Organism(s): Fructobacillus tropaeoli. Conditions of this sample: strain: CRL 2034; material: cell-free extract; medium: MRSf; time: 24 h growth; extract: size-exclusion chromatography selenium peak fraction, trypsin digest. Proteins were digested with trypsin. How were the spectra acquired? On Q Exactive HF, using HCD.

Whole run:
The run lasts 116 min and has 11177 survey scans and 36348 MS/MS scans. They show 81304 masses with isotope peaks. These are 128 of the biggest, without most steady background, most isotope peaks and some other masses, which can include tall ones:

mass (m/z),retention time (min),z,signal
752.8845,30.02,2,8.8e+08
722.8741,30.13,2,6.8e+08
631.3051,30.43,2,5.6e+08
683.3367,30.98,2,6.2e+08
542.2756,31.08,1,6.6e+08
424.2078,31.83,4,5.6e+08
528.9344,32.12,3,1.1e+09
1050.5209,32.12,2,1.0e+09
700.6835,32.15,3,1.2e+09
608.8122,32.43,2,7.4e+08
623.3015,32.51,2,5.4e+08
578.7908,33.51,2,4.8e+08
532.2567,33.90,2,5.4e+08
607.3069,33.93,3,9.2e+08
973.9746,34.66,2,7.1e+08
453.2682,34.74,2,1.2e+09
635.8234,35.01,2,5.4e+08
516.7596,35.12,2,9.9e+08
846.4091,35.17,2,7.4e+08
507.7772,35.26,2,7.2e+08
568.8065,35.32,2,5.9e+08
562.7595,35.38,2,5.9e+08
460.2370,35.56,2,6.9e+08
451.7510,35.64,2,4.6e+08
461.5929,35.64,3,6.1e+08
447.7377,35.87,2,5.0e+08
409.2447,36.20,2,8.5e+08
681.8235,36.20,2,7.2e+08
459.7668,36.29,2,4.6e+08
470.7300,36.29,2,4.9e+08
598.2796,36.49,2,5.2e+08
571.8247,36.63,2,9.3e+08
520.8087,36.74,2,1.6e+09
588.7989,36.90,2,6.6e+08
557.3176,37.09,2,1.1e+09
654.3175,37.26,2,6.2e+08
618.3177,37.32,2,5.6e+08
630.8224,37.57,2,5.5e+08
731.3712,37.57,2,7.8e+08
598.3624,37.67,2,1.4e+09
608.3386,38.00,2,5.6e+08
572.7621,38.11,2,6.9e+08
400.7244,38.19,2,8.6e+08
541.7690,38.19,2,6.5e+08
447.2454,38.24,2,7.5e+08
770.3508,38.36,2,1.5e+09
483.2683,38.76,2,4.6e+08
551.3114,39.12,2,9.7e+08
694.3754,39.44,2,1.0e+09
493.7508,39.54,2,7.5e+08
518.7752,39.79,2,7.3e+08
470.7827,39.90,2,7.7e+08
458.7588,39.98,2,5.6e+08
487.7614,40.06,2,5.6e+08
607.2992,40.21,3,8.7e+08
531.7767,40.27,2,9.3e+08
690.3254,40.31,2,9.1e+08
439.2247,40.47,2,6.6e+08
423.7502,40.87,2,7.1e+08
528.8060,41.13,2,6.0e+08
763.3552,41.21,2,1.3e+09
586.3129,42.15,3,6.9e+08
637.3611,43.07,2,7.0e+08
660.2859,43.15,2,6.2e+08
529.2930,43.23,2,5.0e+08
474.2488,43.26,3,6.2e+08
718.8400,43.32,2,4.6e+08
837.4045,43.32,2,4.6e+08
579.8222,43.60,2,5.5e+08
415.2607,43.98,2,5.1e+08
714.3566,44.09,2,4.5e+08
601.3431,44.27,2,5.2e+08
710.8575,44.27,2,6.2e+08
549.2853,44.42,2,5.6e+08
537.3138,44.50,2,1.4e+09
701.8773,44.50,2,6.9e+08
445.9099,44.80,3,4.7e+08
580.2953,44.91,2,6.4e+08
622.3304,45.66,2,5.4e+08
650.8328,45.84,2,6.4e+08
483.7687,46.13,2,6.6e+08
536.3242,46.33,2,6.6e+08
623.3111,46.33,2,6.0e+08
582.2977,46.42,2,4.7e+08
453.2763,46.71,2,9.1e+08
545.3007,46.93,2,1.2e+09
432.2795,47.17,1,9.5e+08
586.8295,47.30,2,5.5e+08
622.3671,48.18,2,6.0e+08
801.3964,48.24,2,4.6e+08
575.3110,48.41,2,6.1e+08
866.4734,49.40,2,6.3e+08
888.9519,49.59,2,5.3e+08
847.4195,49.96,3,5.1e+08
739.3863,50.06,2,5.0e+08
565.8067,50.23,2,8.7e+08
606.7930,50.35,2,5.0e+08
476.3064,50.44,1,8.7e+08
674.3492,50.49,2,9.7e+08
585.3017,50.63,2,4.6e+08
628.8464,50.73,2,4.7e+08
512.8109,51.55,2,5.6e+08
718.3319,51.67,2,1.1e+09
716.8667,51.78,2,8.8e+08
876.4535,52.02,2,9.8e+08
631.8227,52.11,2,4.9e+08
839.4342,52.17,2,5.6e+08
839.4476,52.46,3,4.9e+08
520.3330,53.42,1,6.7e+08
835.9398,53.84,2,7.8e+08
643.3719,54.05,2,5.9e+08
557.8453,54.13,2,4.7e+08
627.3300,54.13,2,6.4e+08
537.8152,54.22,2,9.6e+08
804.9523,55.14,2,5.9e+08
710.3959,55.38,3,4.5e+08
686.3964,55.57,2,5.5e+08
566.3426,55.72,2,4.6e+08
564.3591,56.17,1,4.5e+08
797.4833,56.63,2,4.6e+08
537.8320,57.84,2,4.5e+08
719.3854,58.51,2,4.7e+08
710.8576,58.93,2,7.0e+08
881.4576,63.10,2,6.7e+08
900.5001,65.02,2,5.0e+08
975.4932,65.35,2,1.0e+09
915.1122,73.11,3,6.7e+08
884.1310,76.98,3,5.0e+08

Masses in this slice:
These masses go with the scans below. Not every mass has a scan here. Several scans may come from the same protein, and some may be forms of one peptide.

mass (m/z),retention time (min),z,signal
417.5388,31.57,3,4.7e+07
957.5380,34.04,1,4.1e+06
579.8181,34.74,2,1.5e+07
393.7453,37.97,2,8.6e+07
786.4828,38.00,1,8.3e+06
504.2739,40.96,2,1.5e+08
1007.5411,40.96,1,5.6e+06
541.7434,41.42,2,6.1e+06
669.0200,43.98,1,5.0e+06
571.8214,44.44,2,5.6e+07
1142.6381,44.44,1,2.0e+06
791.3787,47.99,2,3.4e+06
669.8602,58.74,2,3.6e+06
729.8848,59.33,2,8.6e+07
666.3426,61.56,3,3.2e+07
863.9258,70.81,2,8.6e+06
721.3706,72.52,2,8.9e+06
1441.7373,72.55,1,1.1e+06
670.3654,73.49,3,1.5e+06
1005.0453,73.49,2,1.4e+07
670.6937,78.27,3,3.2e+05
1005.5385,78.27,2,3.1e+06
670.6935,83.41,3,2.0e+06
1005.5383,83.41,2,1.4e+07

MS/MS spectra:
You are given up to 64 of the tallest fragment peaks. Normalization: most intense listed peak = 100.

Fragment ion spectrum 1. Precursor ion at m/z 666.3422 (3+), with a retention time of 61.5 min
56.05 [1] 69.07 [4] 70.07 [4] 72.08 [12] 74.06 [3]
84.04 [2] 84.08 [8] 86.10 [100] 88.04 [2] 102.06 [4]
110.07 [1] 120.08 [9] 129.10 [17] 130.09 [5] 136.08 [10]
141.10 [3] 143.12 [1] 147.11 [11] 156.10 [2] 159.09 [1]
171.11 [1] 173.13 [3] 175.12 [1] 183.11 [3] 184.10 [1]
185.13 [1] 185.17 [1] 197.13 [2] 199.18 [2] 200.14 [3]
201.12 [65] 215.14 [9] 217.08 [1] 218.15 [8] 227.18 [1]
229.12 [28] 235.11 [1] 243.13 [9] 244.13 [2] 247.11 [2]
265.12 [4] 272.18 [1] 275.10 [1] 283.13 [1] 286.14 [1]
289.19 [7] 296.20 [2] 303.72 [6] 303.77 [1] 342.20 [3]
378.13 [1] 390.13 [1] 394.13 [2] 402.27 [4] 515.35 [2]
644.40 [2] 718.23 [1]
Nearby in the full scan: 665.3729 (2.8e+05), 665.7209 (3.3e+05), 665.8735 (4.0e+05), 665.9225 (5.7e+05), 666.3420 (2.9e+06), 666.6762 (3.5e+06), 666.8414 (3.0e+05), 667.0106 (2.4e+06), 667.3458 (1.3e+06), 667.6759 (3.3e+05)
Suggested sequence: DLIEYDDFDKVEILAAK
Assignment confidence: almost certain, 99%
Peak annotations:
| m/z | ion |
|---|---|
| 72.08 | imm. V |
| 74.06 | y1(2+) |
| 84.04 | imm. E-H2O |
| 84.08 | imm. K-NH3 |
| 86.10 | imm. L/I |
| 88.04 | a1 |
| 102.06 | imm. E |
| 120.08 | imm. F |
| 129.10 | y1-H2O |
| 130.09 | y1-NH3 |
| 136.08 | imm. Y |
| 147.11 | y1 |
| 185.13 | LA internal |
| 199.18 | LI-CO internal |
| 200.14 | y2-H2O |
| 201.12 | a2 |
| 215.14 | IE-CO internal |
| 218.15 | y2 |
| 227.18 | LI internal |
| 229.12 | b2 |
| 243.13 | IE internal |
| 289.19 | y3 |
| 342.20 | b3 |
| 378.13 | DDF internal |
| 394.13 | YDD internal |
| 402.27 | y4 |
| 515.35 | y5 |
| 644.40 | y6 |

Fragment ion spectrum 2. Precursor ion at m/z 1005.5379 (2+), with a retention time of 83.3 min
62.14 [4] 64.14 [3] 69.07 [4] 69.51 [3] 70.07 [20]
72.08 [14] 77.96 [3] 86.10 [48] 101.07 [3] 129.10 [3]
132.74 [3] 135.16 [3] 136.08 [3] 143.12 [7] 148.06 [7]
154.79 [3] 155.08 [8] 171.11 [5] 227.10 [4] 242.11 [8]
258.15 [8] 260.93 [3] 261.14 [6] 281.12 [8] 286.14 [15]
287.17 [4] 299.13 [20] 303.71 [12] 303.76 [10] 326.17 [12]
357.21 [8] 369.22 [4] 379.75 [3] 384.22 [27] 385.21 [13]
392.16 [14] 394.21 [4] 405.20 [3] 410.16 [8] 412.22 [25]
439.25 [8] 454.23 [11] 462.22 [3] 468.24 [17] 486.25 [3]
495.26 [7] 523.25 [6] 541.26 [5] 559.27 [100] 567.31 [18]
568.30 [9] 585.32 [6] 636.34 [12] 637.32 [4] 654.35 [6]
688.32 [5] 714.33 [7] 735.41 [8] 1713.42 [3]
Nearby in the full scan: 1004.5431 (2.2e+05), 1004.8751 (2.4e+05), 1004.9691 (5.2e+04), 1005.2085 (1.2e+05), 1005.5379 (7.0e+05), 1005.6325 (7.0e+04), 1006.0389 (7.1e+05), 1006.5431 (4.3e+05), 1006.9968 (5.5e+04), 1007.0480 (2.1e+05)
Suggested sequence: N(+0.98)GIVTVSVLPEVIEPGSGIE
Assignment confidence: highly likely, 90%
Peak annotations:
| m/z | ion |
|---|---|
| 70.07 | imm. P |
| 72.08 | imm. V |
| 86.10 | imm. L/I |
| 143.12 | GI-CO internal |
| 148.06 | y1 |
| 155.08 | PG internal |
| 171.11 | GI internal |
| 227.10 | PE internal |
| 242.11 | PGS internal |
| 258.15 | a3 |
| 261.14 | y2 |
| 286.14 | b3 |
| 299.13 | PGSG internal |
| 326.17 | PEV internal |
| 357.21 | a4 |
| 385.21 | b4 |
| 405.20 | y4 |
| 412.22 | PGSGI internal |
| 439.25 | VLPE internal |
| 462.22 | y5 |
| 468.24 | b5-H2O |
| 486.25 | b5 |
| 541.26 | y6-H2O |
| 559.27 | y6 |
| 567.31 | b6-H2O |
| 568.30 | b6-NH3 |
| 585.32 | b6 |
| 654.35 | b7-H2O |
| 688.32 | y7 |

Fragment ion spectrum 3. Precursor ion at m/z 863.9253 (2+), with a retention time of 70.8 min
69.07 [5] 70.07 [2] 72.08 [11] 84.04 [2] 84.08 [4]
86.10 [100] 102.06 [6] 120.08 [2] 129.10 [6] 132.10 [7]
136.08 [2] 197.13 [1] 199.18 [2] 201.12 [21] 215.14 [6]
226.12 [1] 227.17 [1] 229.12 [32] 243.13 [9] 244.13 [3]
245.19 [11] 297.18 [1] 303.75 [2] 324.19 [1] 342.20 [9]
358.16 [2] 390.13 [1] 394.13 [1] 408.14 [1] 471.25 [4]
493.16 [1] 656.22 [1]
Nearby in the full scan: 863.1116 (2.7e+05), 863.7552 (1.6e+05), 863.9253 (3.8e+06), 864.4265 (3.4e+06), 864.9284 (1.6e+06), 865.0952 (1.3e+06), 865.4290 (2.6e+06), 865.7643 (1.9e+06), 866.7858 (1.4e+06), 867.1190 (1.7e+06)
Compared with scan 1, this peptide measures about 270.17 Da lighter. Shared peaks include that scan's b2 and b3. Moved by the same mass: scan 1's y4 to 132.10 (y1 here), y5 to 245.19 (y2 here).
Suggested sequence: DLIEYDDFDKVEIL
Assignment confidence: more likely than not, 75%
Alternative assignments: anything else (less likely, 25%)
Peak annotations:
| m/z | ion |
|---|---|
| 72.08 | imm. V |
| 84.04 | imm. E-H2O |
| 84.08 | imm. K-NH3 |
| 86.10 | imm. L/I |
| 102.06 | imm. E |
| 120.08 | imm. F |
| 132.10 | y1 |
| 136.08 | imm. Y |
| 201.12 | a2 |
| 215.14 | IE-CO internal |
| 227.17 | y2-H2O |
| 229.12 | b2 |
| 243.13 | IE internal |
| 244.13 | DK internal |
| 245.19 | y2 |
| 324.19 | b3-H2O |
| 342.20 | b3 |
| 390.13 | EYD-H2O internal |
| 394.13 | YDD internal |
| 408.14 | EYD internal |
| 471.25 | b4 |
| 493.16 | DDFD internal |

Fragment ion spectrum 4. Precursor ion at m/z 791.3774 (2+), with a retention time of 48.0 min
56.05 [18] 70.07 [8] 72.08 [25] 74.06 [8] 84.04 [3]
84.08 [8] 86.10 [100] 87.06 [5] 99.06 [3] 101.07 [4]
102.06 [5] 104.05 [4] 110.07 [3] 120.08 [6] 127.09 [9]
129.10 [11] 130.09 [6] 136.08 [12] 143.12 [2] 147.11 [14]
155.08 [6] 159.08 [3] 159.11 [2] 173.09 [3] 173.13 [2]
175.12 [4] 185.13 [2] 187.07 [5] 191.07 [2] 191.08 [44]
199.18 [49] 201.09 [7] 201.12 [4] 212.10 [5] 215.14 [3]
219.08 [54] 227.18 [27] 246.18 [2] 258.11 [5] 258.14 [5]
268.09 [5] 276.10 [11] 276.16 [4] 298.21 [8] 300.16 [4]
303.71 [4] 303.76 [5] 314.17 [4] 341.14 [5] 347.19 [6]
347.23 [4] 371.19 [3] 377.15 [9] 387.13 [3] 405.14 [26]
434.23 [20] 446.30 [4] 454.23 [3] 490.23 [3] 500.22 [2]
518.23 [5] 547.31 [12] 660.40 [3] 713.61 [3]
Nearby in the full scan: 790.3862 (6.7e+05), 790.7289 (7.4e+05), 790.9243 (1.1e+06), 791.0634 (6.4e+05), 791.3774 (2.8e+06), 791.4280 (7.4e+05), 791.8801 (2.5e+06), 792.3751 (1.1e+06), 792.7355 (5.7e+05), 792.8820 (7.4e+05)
Suggested sequence: M(+15.99)AGELSEGMILSAEK
Assignment confidence: almost certain, 99%
Peak annotations:
| m/z | ion |
|---|---|
| 84.04 | imm. E-H2O |
| 84.08 | imm. K-NH3 |
| 86.10 | imm. L/I |
| 102.06 | imm. E |
| 104.05 | imm. M |
| 129.10 | y1-H2O |
| 130.09 | y1-NH3 |
| 147.11 | y1 |
| 155.08 | b2-CH4SO |
| 159.08 | SA internal |
| 173.09 | AE-CO internal |
| 173.13 | LS-CO internal |
| 187.07 | GE internal |
| 191.08 | a2 |
| 199.18 | IL-CO internal |
| 201.09 | AE internal |
| 201.12 | LS internal |
| 212.10 | b3-CH4SO |
| 219.08 | b2 |
| 227.18 | IL internal |
| 258.11 | AGE internal |
| 258.14 | y2-H2O |
| 276.10 | b3 |
| 276.16 | y2 |
| 300.16 | GEL internal |
| 341.14 | b4-CH4SO |
| 371.19 | AGEL internal |
| 377.15 | a4 |
| 387.13 | b4-H2O |
| 405.14 | b4 |
| 434.23 | y4 |
| 454.23 | b5-CH4SO |
| 490.23 | a5 |
| 500.22 | b5-H2O |
| 518.23 | b5 |
| 547.31 | y5 |
| 660.40 | y6 |

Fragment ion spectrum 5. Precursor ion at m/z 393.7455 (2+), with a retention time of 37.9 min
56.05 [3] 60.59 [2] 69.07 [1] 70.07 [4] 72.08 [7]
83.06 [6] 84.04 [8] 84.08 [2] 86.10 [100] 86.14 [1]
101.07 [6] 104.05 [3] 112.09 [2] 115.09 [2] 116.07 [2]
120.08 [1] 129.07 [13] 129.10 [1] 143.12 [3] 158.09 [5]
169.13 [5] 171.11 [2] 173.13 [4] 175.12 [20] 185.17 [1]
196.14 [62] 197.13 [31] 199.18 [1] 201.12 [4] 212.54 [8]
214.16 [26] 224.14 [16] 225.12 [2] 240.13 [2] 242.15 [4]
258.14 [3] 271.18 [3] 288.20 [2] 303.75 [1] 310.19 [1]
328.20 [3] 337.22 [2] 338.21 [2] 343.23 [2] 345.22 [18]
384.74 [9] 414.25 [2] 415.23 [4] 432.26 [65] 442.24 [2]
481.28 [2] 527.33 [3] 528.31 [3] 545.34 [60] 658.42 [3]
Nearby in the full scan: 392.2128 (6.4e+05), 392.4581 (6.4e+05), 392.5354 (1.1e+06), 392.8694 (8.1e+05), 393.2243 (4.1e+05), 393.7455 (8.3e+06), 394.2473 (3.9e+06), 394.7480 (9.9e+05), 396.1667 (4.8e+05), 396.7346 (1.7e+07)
Suggested sequence: QILSGIR
Assignment confidence: almost certain, 99%
Peak annotations:
| m/z | ion |
|---|---|
| 84.04 | imm. Q-NH3 |
| 86.10 | imm. L/I |
| 101.07 | a1 |
| 112.09 | imm. R-NH3 |
| 143.12 | GI-CO internal |
| 158.09 | y1-NH3 |
| 171.11 | GI internal |
| 173.13 | LS-CO internal |
| 175.12 | y1 |
| 201.12 | LS internal |
| 214.16 | a2 |
| 224.14 | b2-H2O |
| 225.12 | b2-NH3 |
| 240.13 | LSG-H2O internal |
| 242.15 | b2 |
| 258.14 | LSG internal |
| 271.18 | y2-NH3 |
| 288.20 | y2 |
| 328.20 | y3-NH3 |
| 337.22 | b3-H2O |
| 338.21 | b3-NH3 |
| 345.22 | y3 |
| 384.74 | p-H2O(2+) |
| 414.25 | y4-H2O |
| 415.23 | y4-NH3 |
| 432.26 | y4 |
| 481.28 | b5-H2O |
| 527.33 | y5-H2O |
| 528.31 | y5-NH3 |
| 545.34 | y5 |
| 658.42 | y6 |

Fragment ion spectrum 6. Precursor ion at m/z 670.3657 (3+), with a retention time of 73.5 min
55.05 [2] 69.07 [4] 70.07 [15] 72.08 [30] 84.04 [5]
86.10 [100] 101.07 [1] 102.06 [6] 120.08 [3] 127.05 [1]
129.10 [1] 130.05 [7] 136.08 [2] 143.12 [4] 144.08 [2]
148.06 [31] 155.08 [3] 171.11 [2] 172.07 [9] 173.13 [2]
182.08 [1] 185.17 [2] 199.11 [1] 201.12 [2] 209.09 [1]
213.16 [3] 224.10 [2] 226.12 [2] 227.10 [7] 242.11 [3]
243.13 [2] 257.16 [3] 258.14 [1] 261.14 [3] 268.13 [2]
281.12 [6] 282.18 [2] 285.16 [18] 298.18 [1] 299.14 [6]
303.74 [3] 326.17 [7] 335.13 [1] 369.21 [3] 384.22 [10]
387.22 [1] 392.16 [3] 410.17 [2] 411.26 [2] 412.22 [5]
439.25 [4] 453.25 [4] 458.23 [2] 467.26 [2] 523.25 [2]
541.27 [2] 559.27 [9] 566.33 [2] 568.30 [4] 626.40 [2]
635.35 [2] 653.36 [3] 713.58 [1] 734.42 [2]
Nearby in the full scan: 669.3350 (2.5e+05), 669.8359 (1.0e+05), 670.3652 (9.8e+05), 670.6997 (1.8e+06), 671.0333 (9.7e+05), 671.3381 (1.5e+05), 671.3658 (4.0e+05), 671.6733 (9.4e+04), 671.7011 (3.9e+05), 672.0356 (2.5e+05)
Relative to scan 2, this peptide measures about 0.99 Da lighter. Recurring here: that scan's y1, y2 and y6. Moved by the same mass: scan 2's b3 to 285.16, b4 to 384.22.
Suggested sequence: NGIVTVSVLPEVIEPGSGIE
Assignment confidence: highly likely, 90%
Peak annotations:
| m/z | ion |
|---|---|
| 70.07 | imm. P |
| 72.08 | imm. V |
| 84.04 | imm. E-H2O |
| 86.10 | imm. L/I |
| 102.06 | imm. E |
| 130.05 | y1-H2O |
| 143.12 | GI-CO internal |
| 144.08 | a2 |
| 148.06 | y1 |
| 155.08 | PG internal |
| 171.11 | GI internal |
| 172.07 | b2 |
| 173.13 | VT-CO internal |
| 185.17 | IV-CO internal |
| 199.11 | PE-CO internal |
| 201.12 | VT internal |
| 209.09 | PE-H2O internal |
| 213.16 | IV internal |
| 224.10 | PGS-H2O internal |
| 227.10 | PE internal |
| 242.11 | PGS internal |
| 243.13 | y2-H2O |
| 257.16 | a3 |
| 258.14 | SGI internal |
| 261.14 | y2 |
| 268.13 | b3-NH3 |
| 285.16 | b3 |
| 299.14 | PGSG internal |
| 326.17 | PEV internal |
| 384.22 | b4 |
| 387.22 | VTVS internal |
| 412.22 | PGSGI internal |
| 439.25 | VLPE internal |
| 467.26 | b5-H2O |
| 559.27 | y6 |
| 566.33 | b6-H2O |
| 568.30 | PEVIE internal |
| 653.36 | b7-H2O |

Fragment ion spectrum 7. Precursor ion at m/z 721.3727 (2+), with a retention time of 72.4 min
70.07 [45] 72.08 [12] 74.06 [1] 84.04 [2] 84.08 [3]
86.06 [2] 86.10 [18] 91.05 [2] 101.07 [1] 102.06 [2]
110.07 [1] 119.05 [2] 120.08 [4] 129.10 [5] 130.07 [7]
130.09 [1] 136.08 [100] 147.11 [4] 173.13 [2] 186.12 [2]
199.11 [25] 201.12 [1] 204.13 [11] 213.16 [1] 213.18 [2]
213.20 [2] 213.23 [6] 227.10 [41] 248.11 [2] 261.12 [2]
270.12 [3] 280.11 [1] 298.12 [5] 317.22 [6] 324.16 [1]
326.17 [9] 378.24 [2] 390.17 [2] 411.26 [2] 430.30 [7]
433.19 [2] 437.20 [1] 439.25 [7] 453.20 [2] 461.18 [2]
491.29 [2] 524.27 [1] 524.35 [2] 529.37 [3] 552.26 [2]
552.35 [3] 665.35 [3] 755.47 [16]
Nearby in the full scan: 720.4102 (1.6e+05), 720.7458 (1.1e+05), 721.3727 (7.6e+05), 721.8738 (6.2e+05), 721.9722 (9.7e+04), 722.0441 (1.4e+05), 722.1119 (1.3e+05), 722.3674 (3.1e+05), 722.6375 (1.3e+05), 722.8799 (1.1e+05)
Suggested sequence: (-17.03)-QWYPEPEVLLGK
Assignment confidence: almost certain, 99%
Peak annotations:
| m/z | ion |
|---|---|
| 70.07 | imm. P |
| 72.08 | imm. V |
| 84.04 | a1 |
| 84.08 | imm. K-NH3 |
| 86.10 | imm. L/I |
| 101.07 | imm. Q |
| 102.06 | imm. E |
| 129.10 | y1-H2O |
| 130.09 | y1-NH3 |
| 136.08 | imm. Y |
| 147.11 | y1 |
| 186.12 | y2-H2O |
| 199.11 | PE-CO internal |
| 204.13 | y2 |
| 227.10 | PE internal |
| 261.12 | YP internal |
| 270.12 | a2 |
| 280.11 | b2-H2O |
| 298.12 | b2 |
| 317.22 | y3 |
| 324.16 | PEP internal |
| 326.17 | PEV internal |
| 378.24 | y7(2+) |
| 390.17 | YPE internal |
| 430.30 | y4 |
| 433.19 | a3 |
| 439.25 | PEVL internal |
| 453.20 | PEPE internal |
| 461.18 | b3 |
| 491.29 | y9(2+) |
| 529.37 | y5 |
| 552.26 | PEPEV internal |
| 665.35 | PEPEVL internal |
| 755.47 | y7 |

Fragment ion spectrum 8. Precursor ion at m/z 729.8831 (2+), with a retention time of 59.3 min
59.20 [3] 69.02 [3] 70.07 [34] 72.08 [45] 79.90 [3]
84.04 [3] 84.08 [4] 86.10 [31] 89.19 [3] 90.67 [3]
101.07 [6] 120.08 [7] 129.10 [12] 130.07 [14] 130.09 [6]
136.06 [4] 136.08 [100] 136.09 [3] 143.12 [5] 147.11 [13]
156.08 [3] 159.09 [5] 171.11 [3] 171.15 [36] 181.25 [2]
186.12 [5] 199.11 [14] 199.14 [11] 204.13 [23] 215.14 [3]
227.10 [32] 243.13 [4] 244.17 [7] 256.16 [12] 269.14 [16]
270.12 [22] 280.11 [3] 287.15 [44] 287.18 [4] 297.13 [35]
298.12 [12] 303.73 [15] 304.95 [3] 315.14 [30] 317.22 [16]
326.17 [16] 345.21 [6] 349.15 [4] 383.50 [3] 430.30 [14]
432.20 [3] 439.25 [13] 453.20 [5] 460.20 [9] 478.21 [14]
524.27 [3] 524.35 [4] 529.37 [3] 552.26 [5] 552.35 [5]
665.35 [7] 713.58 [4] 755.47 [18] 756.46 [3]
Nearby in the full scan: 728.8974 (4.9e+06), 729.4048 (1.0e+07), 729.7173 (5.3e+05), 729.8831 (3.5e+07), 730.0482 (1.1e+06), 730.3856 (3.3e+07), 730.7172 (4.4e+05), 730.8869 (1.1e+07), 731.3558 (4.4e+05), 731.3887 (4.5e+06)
Relative to scan 7, the neutral mass is about 17.02 Da heavier. The peaks in common include that scan's y1, y2, y3, y4, y5 and y7. Moved by the same mass: scan 7's b2 to 315.14, b3 to 478.21.
Suggested sequence: QWYPEPEVLLGK
Assignment confidence: almost certain, 99%
Peak annotations:
| m/z | ion |
|---|---|
| 70.07 | imm. P |
| 72.08 | imm. V |
| 84.04 | imm. E-H2O |
| 84.08 | imm. K-NH3 |
| 86.10 | imm. L/I |
| 101.07 | a1 |
| 129.10 | y1-H2O |
| 130.09 | y1-NH3 |
| 136.08 | imm. Y |
| 143.12 | LG-CO internal |
| 147.11 | y1 |
| 159.09 | imm. W |
| 171.11 | LG internal |
| 186.12 | y2-H2O |
| 199.11 | PE-CO internal |
| 204.13 | y2 |
| 227.10 | PE internal |
| 287.15 | a2 |
| 297.13 | b2-H2O |
| 298.12 | b2-NH3 |
| 315.14 | b2 |
| 317.22 | y3 |
| 326.17 | PEV internal |
| 430.30 | y4 |
| 439.25 | PEVL internal |
| 453.20 | PEPE internal |
| 460.20 | b3-H2O |
| 478.21 | b3 |
| 529.37 | y5 |
| 552.26 | PEPEV internal |
| 665.35 | PEPEVL internal |
| 755.47 | y7 |

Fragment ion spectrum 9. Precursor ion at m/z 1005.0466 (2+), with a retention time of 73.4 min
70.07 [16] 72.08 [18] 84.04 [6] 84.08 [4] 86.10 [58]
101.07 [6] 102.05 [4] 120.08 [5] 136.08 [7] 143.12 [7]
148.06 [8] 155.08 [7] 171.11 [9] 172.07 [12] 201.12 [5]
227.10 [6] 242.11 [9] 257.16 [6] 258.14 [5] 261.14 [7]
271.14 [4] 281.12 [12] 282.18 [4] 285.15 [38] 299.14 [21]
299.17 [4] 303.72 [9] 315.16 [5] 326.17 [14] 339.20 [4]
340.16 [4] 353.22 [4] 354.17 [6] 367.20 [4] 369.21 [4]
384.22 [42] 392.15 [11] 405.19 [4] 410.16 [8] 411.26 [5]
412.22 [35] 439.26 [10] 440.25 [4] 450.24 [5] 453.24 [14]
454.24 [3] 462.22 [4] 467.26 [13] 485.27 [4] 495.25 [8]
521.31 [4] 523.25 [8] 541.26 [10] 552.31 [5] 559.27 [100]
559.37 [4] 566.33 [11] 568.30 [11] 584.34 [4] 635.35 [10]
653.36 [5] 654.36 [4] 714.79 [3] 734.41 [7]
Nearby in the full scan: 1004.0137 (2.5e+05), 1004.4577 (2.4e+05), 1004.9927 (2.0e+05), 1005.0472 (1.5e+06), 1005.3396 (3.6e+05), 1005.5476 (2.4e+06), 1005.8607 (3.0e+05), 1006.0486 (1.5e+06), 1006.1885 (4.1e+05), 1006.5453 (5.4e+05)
The same neutral mass as scan 6, at another charge and at about the same time. The peaks in common include that scan's b2, b3, b4, y1, y2 and y6.
Suggested sequence: NGIVTVSVLPEVIEPGSGIE
Assignment confidence: almost certain, 99%
Peak annotations:
| m/z | ion |
|---|---|
| 70.07 | imm. P |
| 72.08 | imm. V |
| 84.04 | imm. E-H2O |
| 86.10 | imm. L/I |
| 102.05 | imm. E |
| 143.12 | GI-CO internal |
| 148.06 | y1 |
| 155.08 | PG internal |
| 171.11 | GI internal |
| 172.07 | b2 |
| 201.12 | VT internal |
| 227.10 | PE internal |
| 242.11 | PGS internal |
| 257.16 | a3 |
| 258.14 | SGI internal |
| 261.14 | y2 |
| 285.15 | b3 |
| 299.14 | PGSG internal |
| 315.16 | GSGI internal |
| 326.17 | PEV internal |
| 367.20 | b4-NH3 |
| 384.22 | b4 |
| 405.19 | y4 |
| 412.22 | PGSGI internal |
| 439.26 | VLPE internal |
| 462.22 | y5 |
| 467.26 | b5-H2O |
| 485.27 | b5 |
| 541.26 | y6-H2O |
| 559.27 | y6 |
| 566.33 | b6-H2O |
| 568.30 | PEVIE internal |
| 584.34 | b6 |
| 653.36 | b7-H2O |
| 654.36 | b7-NH3 |

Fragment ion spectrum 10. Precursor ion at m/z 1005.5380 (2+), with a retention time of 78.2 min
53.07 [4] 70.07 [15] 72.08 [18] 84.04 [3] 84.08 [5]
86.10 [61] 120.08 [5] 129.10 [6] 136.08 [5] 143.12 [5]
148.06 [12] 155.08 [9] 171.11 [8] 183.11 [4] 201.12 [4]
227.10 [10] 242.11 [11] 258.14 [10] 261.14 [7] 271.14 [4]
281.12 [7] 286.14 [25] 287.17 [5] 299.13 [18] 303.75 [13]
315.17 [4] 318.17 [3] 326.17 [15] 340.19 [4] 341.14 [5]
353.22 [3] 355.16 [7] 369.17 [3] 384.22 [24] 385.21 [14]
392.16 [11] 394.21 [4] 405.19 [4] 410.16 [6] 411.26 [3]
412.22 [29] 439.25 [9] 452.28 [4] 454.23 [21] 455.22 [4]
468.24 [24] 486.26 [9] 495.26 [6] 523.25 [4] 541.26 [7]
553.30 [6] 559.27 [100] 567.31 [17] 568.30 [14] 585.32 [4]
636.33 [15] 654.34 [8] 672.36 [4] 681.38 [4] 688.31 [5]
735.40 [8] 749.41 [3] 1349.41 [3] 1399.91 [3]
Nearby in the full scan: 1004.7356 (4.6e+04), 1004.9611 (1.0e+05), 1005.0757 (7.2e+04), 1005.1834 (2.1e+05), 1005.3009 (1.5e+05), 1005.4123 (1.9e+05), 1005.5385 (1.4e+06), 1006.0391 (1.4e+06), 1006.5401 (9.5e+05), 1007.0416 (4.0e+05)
Same precursor as scan 2, but 5 min earlier. Recurring here: that scan's b4, b5, b6, y1, y2, y4, y6 and y7.
Suggested sequence: N(+0.98)GIVTVSVLPEVIEPGSGIE
Assignment confidence: highly likely, 95%
Peak annotations:
| m/z | ion |
|---|---|
| 70.07 | imm. P |
| 72.08 | imm. V |
| 84.04 | imm. E-H2O |
| 86.10 | imm. L/I |
| 143.12 | GI-CO internal |
| 148.06 | y1 |
| 155.08 | PG internal |
| 171.11 | GI internal |
| 183.11 | VT-H2O internal |
| 201.12 | VT internal |
| 227.10 | PE internal |
| 242.11 | PGS internal |
| 258.14 | a3 |
| 261.14 | y2 |
| 286.14 | b3 |
| 299.13 | PGSG internal |
| 315.17 | GSGI internal |
| 318.17 | y3 |
| 326.17 | PEV internal |
| 340.19 | LPE internal |
| 385.21 | b4 |
| 405.19 | y4 |
| 412.22 | PGSGI internal |
| 439.25 | VLPE internal |
| 468.24 | b5-H2O |
| 486.26 | b5 |
| 541.26 | y6-H2O |
| 559.27 | y6 |
| 567.31 | b6-H2O |
| 568.30 | b6-NH3 |
| 585.32 | b6 |
| 654.34 | b7-H2O |
| 688.31 | y7 |

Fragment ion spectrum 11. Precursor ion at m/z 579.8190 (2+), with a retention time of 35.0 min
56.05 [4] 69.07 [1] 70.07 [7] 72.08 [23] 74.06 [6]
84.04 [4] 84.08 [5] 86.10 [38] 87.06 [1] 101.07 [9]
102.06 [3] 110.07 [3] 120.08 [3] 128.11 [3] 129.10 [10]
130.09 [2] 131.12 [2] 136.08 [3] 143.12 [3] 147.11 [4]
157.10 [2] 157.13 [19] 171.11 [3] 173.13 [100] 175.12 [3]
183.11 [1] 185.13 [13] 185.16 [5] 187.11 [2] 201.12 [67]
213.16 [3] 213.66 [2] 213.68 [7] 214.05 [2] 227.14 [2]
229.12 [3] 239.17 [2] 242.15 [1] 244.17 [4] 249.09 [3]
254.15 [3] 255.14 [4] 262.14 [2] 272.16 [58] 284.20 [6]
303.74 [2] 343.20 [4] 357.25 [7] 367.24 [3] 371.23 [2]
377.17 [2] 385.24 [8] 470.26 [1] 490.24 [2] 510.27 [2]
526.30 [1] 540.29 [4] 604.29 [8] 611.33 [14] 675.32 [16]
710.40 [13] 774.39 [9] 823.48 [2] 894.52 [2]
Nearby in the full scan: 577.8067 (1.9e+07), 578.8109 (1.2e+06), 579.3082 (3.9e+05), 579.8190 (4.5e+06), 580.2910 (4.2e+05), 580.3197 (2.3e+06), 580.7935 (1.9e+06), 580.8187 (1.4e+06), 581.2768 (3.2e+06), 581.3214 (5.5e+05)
Suggested sequence: TVAIVANM(+15.99)APR
Assignment confidence: almost certain, 99%
Peak annotations:
| m/z | ion |
|---|---|
| 70.07 | imm. P |
| 72.08 | imm. V |
| 74.06 | a1 |
| 86.10 | imm. L/I |
| 87.06 | imm. N |
| 143.12 | VA-CO internal |
| 157.13 | AI-CO internal |
| 171.11 | VA internal |
| 173.13 | a2 |
| 175.12 | y1 |
| 183.11 | b2-H2O |
| 185.13 | AI internal |
| 185.16 | IV-CO internal |
| 201.12 | b2 |
| 213.16 | IV internal |
| 244.17 | a3 |
| 254.15 | b3-H2O |
| 255.14 | y2-NH3 |
| 272.16 | b3 |
| 284.20 | VAI internal |
| 343.20 | y3 |
| 357.25 | a4 |
| 367.24 | b4-H2O |
| 385.24 | b4 |
| 490.24 | y4 |
| 540.29 | y5-CH4SO |
| 604.29 | y5 |
| 611.33 | y6-CH4SO |
| 675.32 | y6 |
| 710.40 | y7-CH4SO |
| 774.39 | y7 |
| 823.48 | y8-CH4SO |
| 894.52 | y9-CH4SO |

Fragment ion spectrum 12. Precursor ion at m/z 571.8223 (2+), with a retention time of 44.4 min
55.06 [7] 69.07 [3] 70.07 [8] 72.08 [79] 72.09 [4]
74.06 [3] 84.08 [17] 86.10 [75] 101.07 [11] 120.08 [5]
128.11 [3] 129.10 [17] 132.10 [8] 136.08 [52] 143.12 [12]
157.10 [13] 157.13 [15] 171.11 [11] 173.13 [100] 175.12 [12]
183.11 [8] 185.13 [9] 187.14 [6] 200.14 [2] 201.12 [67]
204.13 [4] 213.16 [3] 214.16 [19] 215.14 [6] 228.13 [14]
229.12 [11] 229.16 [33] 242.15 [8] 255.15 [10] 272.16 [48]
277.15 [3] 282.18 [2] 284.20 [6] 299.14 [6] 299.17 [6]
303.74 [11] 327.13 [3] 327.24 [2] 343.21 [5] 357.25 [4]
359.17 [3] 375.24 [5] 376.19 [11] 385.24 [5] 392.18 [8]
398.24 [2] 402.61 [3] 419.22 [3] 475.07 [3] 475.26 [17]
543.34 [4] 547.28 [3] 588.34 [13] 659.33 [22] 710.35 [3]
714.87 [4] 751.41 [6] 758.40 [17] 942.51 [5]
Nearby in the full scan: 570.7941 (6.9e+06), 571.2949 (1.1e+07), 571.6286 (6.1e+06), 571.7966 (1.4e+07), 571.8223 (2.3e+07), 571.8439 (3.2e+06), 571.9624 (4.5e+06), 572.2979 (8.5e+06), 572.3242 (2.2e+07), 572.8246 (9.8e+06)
Relative to scan 11, this peptide measures about 15.99 Da lighter. Shared peaks include scan 11's b2, b3, b4, y1 and y3. Moved by the same mass: scan 11's y6 to 659.33, y7 to 758.40.
Suggested sequence: TVAIVANMAPR
Assignment confidence: almost certain, 99%
Peak annotations:
| m/z | ion |
|---|---|
| 70.07 | imm. P |
| 72.08 | imm. V |
| 74.06 | a1 |
| 86.10 | imm. L/I |
| 143.12 | VA-CO internal |
| 157.13 | AI-CO internal |
| 171.11 | VA internal |
| 173.13 | a2 |
| 175.12 | y1 |
| 183.11 | b2-H2O |
| 185.13 | AI internal |
| 201.12 | b2 |
| 213.16 | IV internal |
| 255.15 | y2-NH3 |
| 272.16 | b3 |
| 284.20 | VAI internal |
| 343.21 | y3 |
| 385.24 | b4 |
| 398.24 | IVAN internal |
| 659.33 | y6 |
| 758.40 | y7 |
| 942.51 | y9 |

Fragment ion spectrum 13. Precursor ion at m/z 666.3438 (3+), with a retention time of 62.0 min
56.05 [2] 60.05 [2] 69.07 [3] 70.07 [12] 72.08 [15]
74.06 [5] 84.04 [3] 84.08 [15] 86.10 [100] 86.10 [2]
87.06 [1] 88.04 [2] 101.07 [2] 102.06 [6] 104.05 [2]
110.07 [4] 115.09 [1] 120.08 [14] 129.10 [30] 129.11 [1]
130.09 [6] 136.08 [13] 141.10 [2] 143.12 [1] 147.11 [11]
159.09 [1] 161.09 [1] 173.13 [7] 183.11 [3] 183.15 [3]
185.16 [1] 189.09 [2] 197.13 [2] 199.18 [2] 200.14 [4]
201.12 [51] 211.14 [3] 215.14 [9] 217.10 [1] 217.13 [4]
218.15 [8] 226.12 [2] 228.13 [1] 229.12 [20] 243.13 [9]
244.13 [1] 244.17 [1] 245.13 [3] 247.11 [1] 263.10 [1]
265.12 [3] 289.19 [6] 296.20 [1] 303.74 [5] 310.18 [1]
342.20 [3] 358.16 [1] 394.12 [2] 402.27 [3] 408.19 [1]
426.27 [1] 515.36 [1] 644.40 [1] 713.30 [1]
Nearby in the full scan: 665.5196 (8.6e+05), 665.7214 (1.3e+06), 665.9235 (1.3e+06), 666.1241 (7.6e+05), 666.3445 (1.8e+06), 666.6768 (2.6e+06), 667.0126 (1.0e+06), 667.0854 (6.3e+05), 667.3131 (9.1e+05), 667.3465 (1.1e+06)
The same precursor as scan 1 and at about the same time. Shared peaks include that scan's b3, y1, y1(2+), y2, y3, y4, y5 and y6.
Suggested sequence: DLIEYDDFDKVEILAAK
Assignment confidence: almost certain, 99%
Peak annotations:
| m/z | ion |
|---|---|
| 72.08 | imm. V |
| 74.06 | y1(2+) |
| 84.04 | imm. E-H2O |
| 84.08 | imm. K-NH3 |
| 86.10 | imm. L/I |
| 88.04 | a1 |
| 102.06 | imm. E |
| 120.08 | imm. F |
| 129.10 | y1-H2O |
| 130.09 | y1-NH3 |
| 136.08 | imm. Y |
| 147.11 | y1 |
| 200.14 | y2-H2O |
| 201.12 | a2 |
| 215.14 | IE-CO internal |
| 218.15 | y2 |
| 229.12 | b2 |
| 243.13 | IE internal |
| 263.10 | DF internal |
| 289.19 | y3 |
| 342.20 | b3 |
| 394.12 | YDD internal |
| 402.27 | y4 |
| 515.36 | y5 |
| 644.40 | y6 |

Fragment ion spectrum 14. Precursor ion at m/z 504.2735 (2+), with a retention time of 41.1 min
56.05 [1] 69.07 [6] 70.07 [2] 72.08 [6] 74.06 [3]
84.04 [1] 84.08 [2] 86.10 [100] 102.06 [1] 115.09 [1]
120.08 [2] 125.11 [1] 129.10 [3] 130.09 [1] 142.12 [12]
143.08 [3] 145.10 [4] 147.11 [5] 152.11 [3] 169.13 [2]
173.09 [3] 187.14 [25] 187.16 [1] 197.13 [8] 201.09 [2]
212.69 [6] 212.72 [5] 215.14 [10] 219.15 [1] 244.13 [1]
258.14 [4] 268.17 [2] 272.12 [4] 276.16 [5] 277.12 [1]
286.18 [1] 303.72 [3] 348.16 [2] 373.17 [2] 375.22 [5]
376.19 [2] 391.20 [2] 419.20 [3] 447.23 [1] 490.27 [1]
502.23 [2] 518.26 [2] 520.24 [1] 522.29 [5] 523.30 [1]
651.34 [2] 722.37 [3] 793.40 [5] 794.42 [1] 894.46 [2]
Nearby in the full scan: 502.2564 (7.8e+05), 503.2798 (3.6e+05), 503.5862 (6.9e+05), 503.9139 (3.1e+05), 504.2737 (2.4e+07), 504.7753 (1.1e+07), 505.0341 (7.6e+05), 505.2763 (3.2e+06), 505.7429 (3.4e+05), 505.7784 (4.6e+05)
Suggested sequence: ITAAEFVEK
Assignment confidence: almost certain, 99%
Peak annotations:
| m/z | ion |
|---|---|
| 72.08 | imm. V |
| 74.06 | imm. T |
| 84.04 | imm. E-H2O |
| 84.08 | imm. K-NH3 |
| 86.10 | imm. L/I |
| 102.06 | imm. E |
| 115.09 | AA-CO internal |
| 120.08 | imm. F |
| 129.10 | y1-H2O |
| 130.09 | y1-NH3 |
| 143.08 | AA internal |
| 145.10 | TA-CO internal |
| 147.11 | y1 |
| 173.09 | TA internal |
| 187.14 | a2 |
| 197.13 | b2-H2O |
| 201.09 | AE internal |
| 215.14 | b2 |
| 244.13 | TAA internal |
| 258.14 | y2-H2O |
| 268.17 | b3-H2O |
| 272.12 | AAE internal |
| 276.16 | y2 |
| 277.12 | EF internal |
| 286.18 | b3 |
| 348.16 | AEF internal |
| 373.17 | TAAE internal |
| 375.22 | y3 |
| 376.19 | EFV internal |
| 447.23 | AEFV internal |
| 522.29 | y4 |
| 651.34 | y5 |
| 722.37 | y6 |
| 793.40 | y7 |
| 894.46 | y8 |

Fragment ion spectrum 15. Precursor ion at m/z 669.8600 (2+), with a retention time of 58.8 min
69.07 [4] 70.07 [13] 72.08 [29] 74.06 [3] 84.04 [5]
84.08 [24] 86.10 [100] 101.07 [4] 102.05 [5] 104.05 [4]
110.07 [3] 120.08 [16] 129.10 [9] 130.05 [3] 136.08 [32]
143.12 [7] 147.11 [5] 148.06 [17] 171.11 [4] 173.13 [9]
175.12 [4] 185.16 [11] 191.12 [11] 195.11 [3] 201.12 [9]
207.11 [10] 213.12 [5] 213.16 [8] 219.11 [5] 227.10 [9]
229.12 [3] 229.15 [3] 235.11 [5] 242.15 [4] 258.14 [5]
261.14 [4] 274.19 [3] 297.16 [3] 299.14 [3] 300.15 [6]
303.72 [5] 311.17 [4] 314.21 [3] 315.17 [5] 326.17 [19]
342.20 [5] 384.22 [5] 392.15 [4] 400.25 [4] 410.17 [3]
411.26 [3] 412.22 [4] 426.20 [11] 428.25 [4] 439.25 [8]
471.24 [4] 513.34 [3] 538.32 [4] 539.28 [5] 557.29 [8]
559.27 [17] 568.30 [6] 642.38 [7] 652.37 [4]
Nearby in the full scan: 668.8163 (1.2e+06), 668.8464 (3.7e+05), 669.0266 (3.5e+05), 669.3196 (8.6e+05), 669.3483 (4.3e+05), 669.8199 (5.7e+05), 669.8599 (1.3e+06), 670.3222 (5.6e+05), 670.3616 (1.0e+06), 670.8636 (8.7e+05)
Against scan 6, this peptide measures about 670.37 Da lighter. Recurring here: scan 6's y1, y2 and y6.
Suggested sequence: VLPEVIEPGSGIE
Assignment confidence: more likely than not, 75%
Alternative assignments: anything else (less likely, 25%)
Peak annotations:
| m/z | ion |
|---|---|
| 70.07 | imm. P |
| 72.08 | imm. V |
| 84.04 | imm. E-H2O |
| 86.10 | imm. L/I |
| 102.05 | imm. E |
| 130.05 | y1-H2O |
| 148.06 | y1 |
| 185.16 | a2 |
| 213.16 | b2 |
| 258.14 | SGI internal |
| 261.14 | y2 |
| 299.14 | PGSG internal |
| 300.15 | y3-H2O |
| 315.17 | GSGI internal |
| 326.17 | PEV internal |
| 342.20 | EVI internal |
| 411.26 | a4 |
| 412.22 | PGSGI internal |
| 439.25 | b4 |
| 471.24 | EVIE internal |
| 538.32 | b5 |
| 559.27 | y6 |
| 568.30 | PEVIE internal |

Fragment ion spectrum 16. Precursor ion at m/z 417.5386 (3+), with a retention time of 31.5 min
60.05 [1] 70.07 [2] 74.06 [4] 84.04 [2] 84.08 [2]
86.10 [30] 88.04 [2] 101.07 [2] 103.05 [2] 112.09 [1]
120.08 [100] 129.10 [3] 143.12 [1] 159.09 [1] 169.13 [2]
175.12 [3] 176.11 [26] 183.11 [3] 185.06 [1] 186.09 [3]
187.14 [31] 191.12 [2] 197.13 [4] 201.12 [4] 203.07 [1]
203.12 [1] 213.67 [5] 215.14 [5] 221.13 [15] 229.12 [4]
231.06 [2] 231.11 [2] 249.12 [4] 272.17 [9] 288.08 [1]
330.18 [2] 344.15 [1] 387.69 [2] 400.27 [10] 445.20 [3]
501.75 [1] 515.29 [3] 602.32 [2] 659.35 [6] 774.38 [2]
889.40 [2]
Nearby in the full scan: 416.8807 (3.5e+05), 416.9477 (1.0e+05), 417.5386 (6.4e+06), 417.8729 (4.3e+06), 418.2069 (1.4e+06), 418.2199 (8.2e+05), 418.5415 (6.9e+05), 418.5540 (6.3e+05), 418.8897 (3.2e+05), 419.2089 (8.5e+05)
Suggested sequence: FTLDDGSDKPR
Assignment confidence: almost certain, 99%
Peak annotations:
| m/z | ion |
|---|---|
| 60.05 | imm. S |
| 70.07 | imm. P |
| 74.06 | imm. T |
| 84.08 | imm. K-NH3 |
| 86.10 | imm. L/I |
| 88.04 | imm. D |
| 112.09 | imm. R-NH3 |
| 120.08 | imm. F |
| 175.12 | y1 |
| 185.06 | SD-H2O internal |
| 187.14 | TL-CO internal |
| 197.13 | TL-H2O internal |
| 201.12 | LD-CO internal |
| 203.07 | SD internal |
| 215.14 | TL internal |
| 221.13 | a2 |
| 229.12 | LD internal |
| 231.06 | DD internal |
| 231.11 | b2-H2O |
| 249.12 | b2 |
| 272.17 | y2 |
| 288.08 | DDG internal |
| 330.18 | y6(2+) |
| 344.15 | LDD internal |
| 387.69 | y7(2+) |
| 400.27 | y3 |
| 445.20 | y8(2+) |
| 501.75 | y9(2+) |
| 515.29 | y4 |
| 602.32 | y5 |
| 659.35 | y6 |
| 774.38 | y7 |
| 889.40 | y8 |

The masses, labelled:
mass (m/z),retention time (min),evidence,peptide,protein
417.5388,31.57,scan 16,FTLDDGSDKPR,metG
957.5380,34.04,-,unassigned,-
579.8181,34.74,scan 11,TVAIVANM(+15.99)APR,metG
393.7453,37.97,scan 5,QILSGIR,metG
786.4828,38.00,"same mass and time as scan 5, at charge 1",QILSGIR,metG
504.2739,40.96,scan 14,ITAAEFVEK,metG
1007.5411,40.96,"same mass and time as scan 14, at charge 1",ITAAEFVEK,metG
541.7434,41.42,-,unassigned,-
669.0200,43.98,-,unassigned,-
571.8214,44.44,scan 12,TVAIVANMAPR,metG
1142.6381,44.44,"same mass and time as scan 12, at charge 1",TVAIVANMAPR,metG
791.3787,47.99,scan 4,M(+15.99)AGELSEGMILSAEK,metG
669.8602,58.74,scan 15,VLPEVIEPGSGIE (uncertain),"metG, if the peptide is right"
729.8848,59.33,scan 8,QWYPEPEVLLGK,metG
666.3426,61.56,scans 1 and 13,DLIEYDDFDKVEILAAK,metG
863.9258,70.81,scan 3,DLIEYDDFDKVEIL (uncertain),"metG, if the peptide is right"
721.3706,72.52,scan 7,(-17.03)-QWYPEPEVLLGK,metG
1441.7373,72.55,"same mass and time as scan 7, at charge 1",(-17.03)-QWYPEPEVLLGK,metG
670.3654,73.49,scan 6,NGIVTVSVLPEVIEPGSGIE,metG
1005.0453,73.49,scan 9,NGIVTVSVLPEVIEPGSGIE,metG
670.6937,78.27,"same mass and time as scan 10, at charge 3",N(+0.98)GIVTVSVLPEVIEPGSGIE,metG
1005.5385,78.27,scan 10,N(+0.98)GIVTVSVLPEVIEPGSGIE,metG
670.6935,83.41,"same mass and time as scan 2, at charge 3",N(+0.98)GIVTVSVLPEVIEPGSGIE,metG
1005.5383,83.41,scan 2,N(+0.98)GIVTVSVLPEVIEPGSGIE,metG

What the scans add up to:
- Scans 1, 2, 4, 5, 6, 7, 8, 9, 10, 11, 12, 13, 14 and 16: 8 peptides of Methionine--tRNA ligase (metG, A0A3F3HG39). These scans cover residues 572-597, 604-644 and 646-680 of its 680 residues. Scans 3 and 15 may belong here too.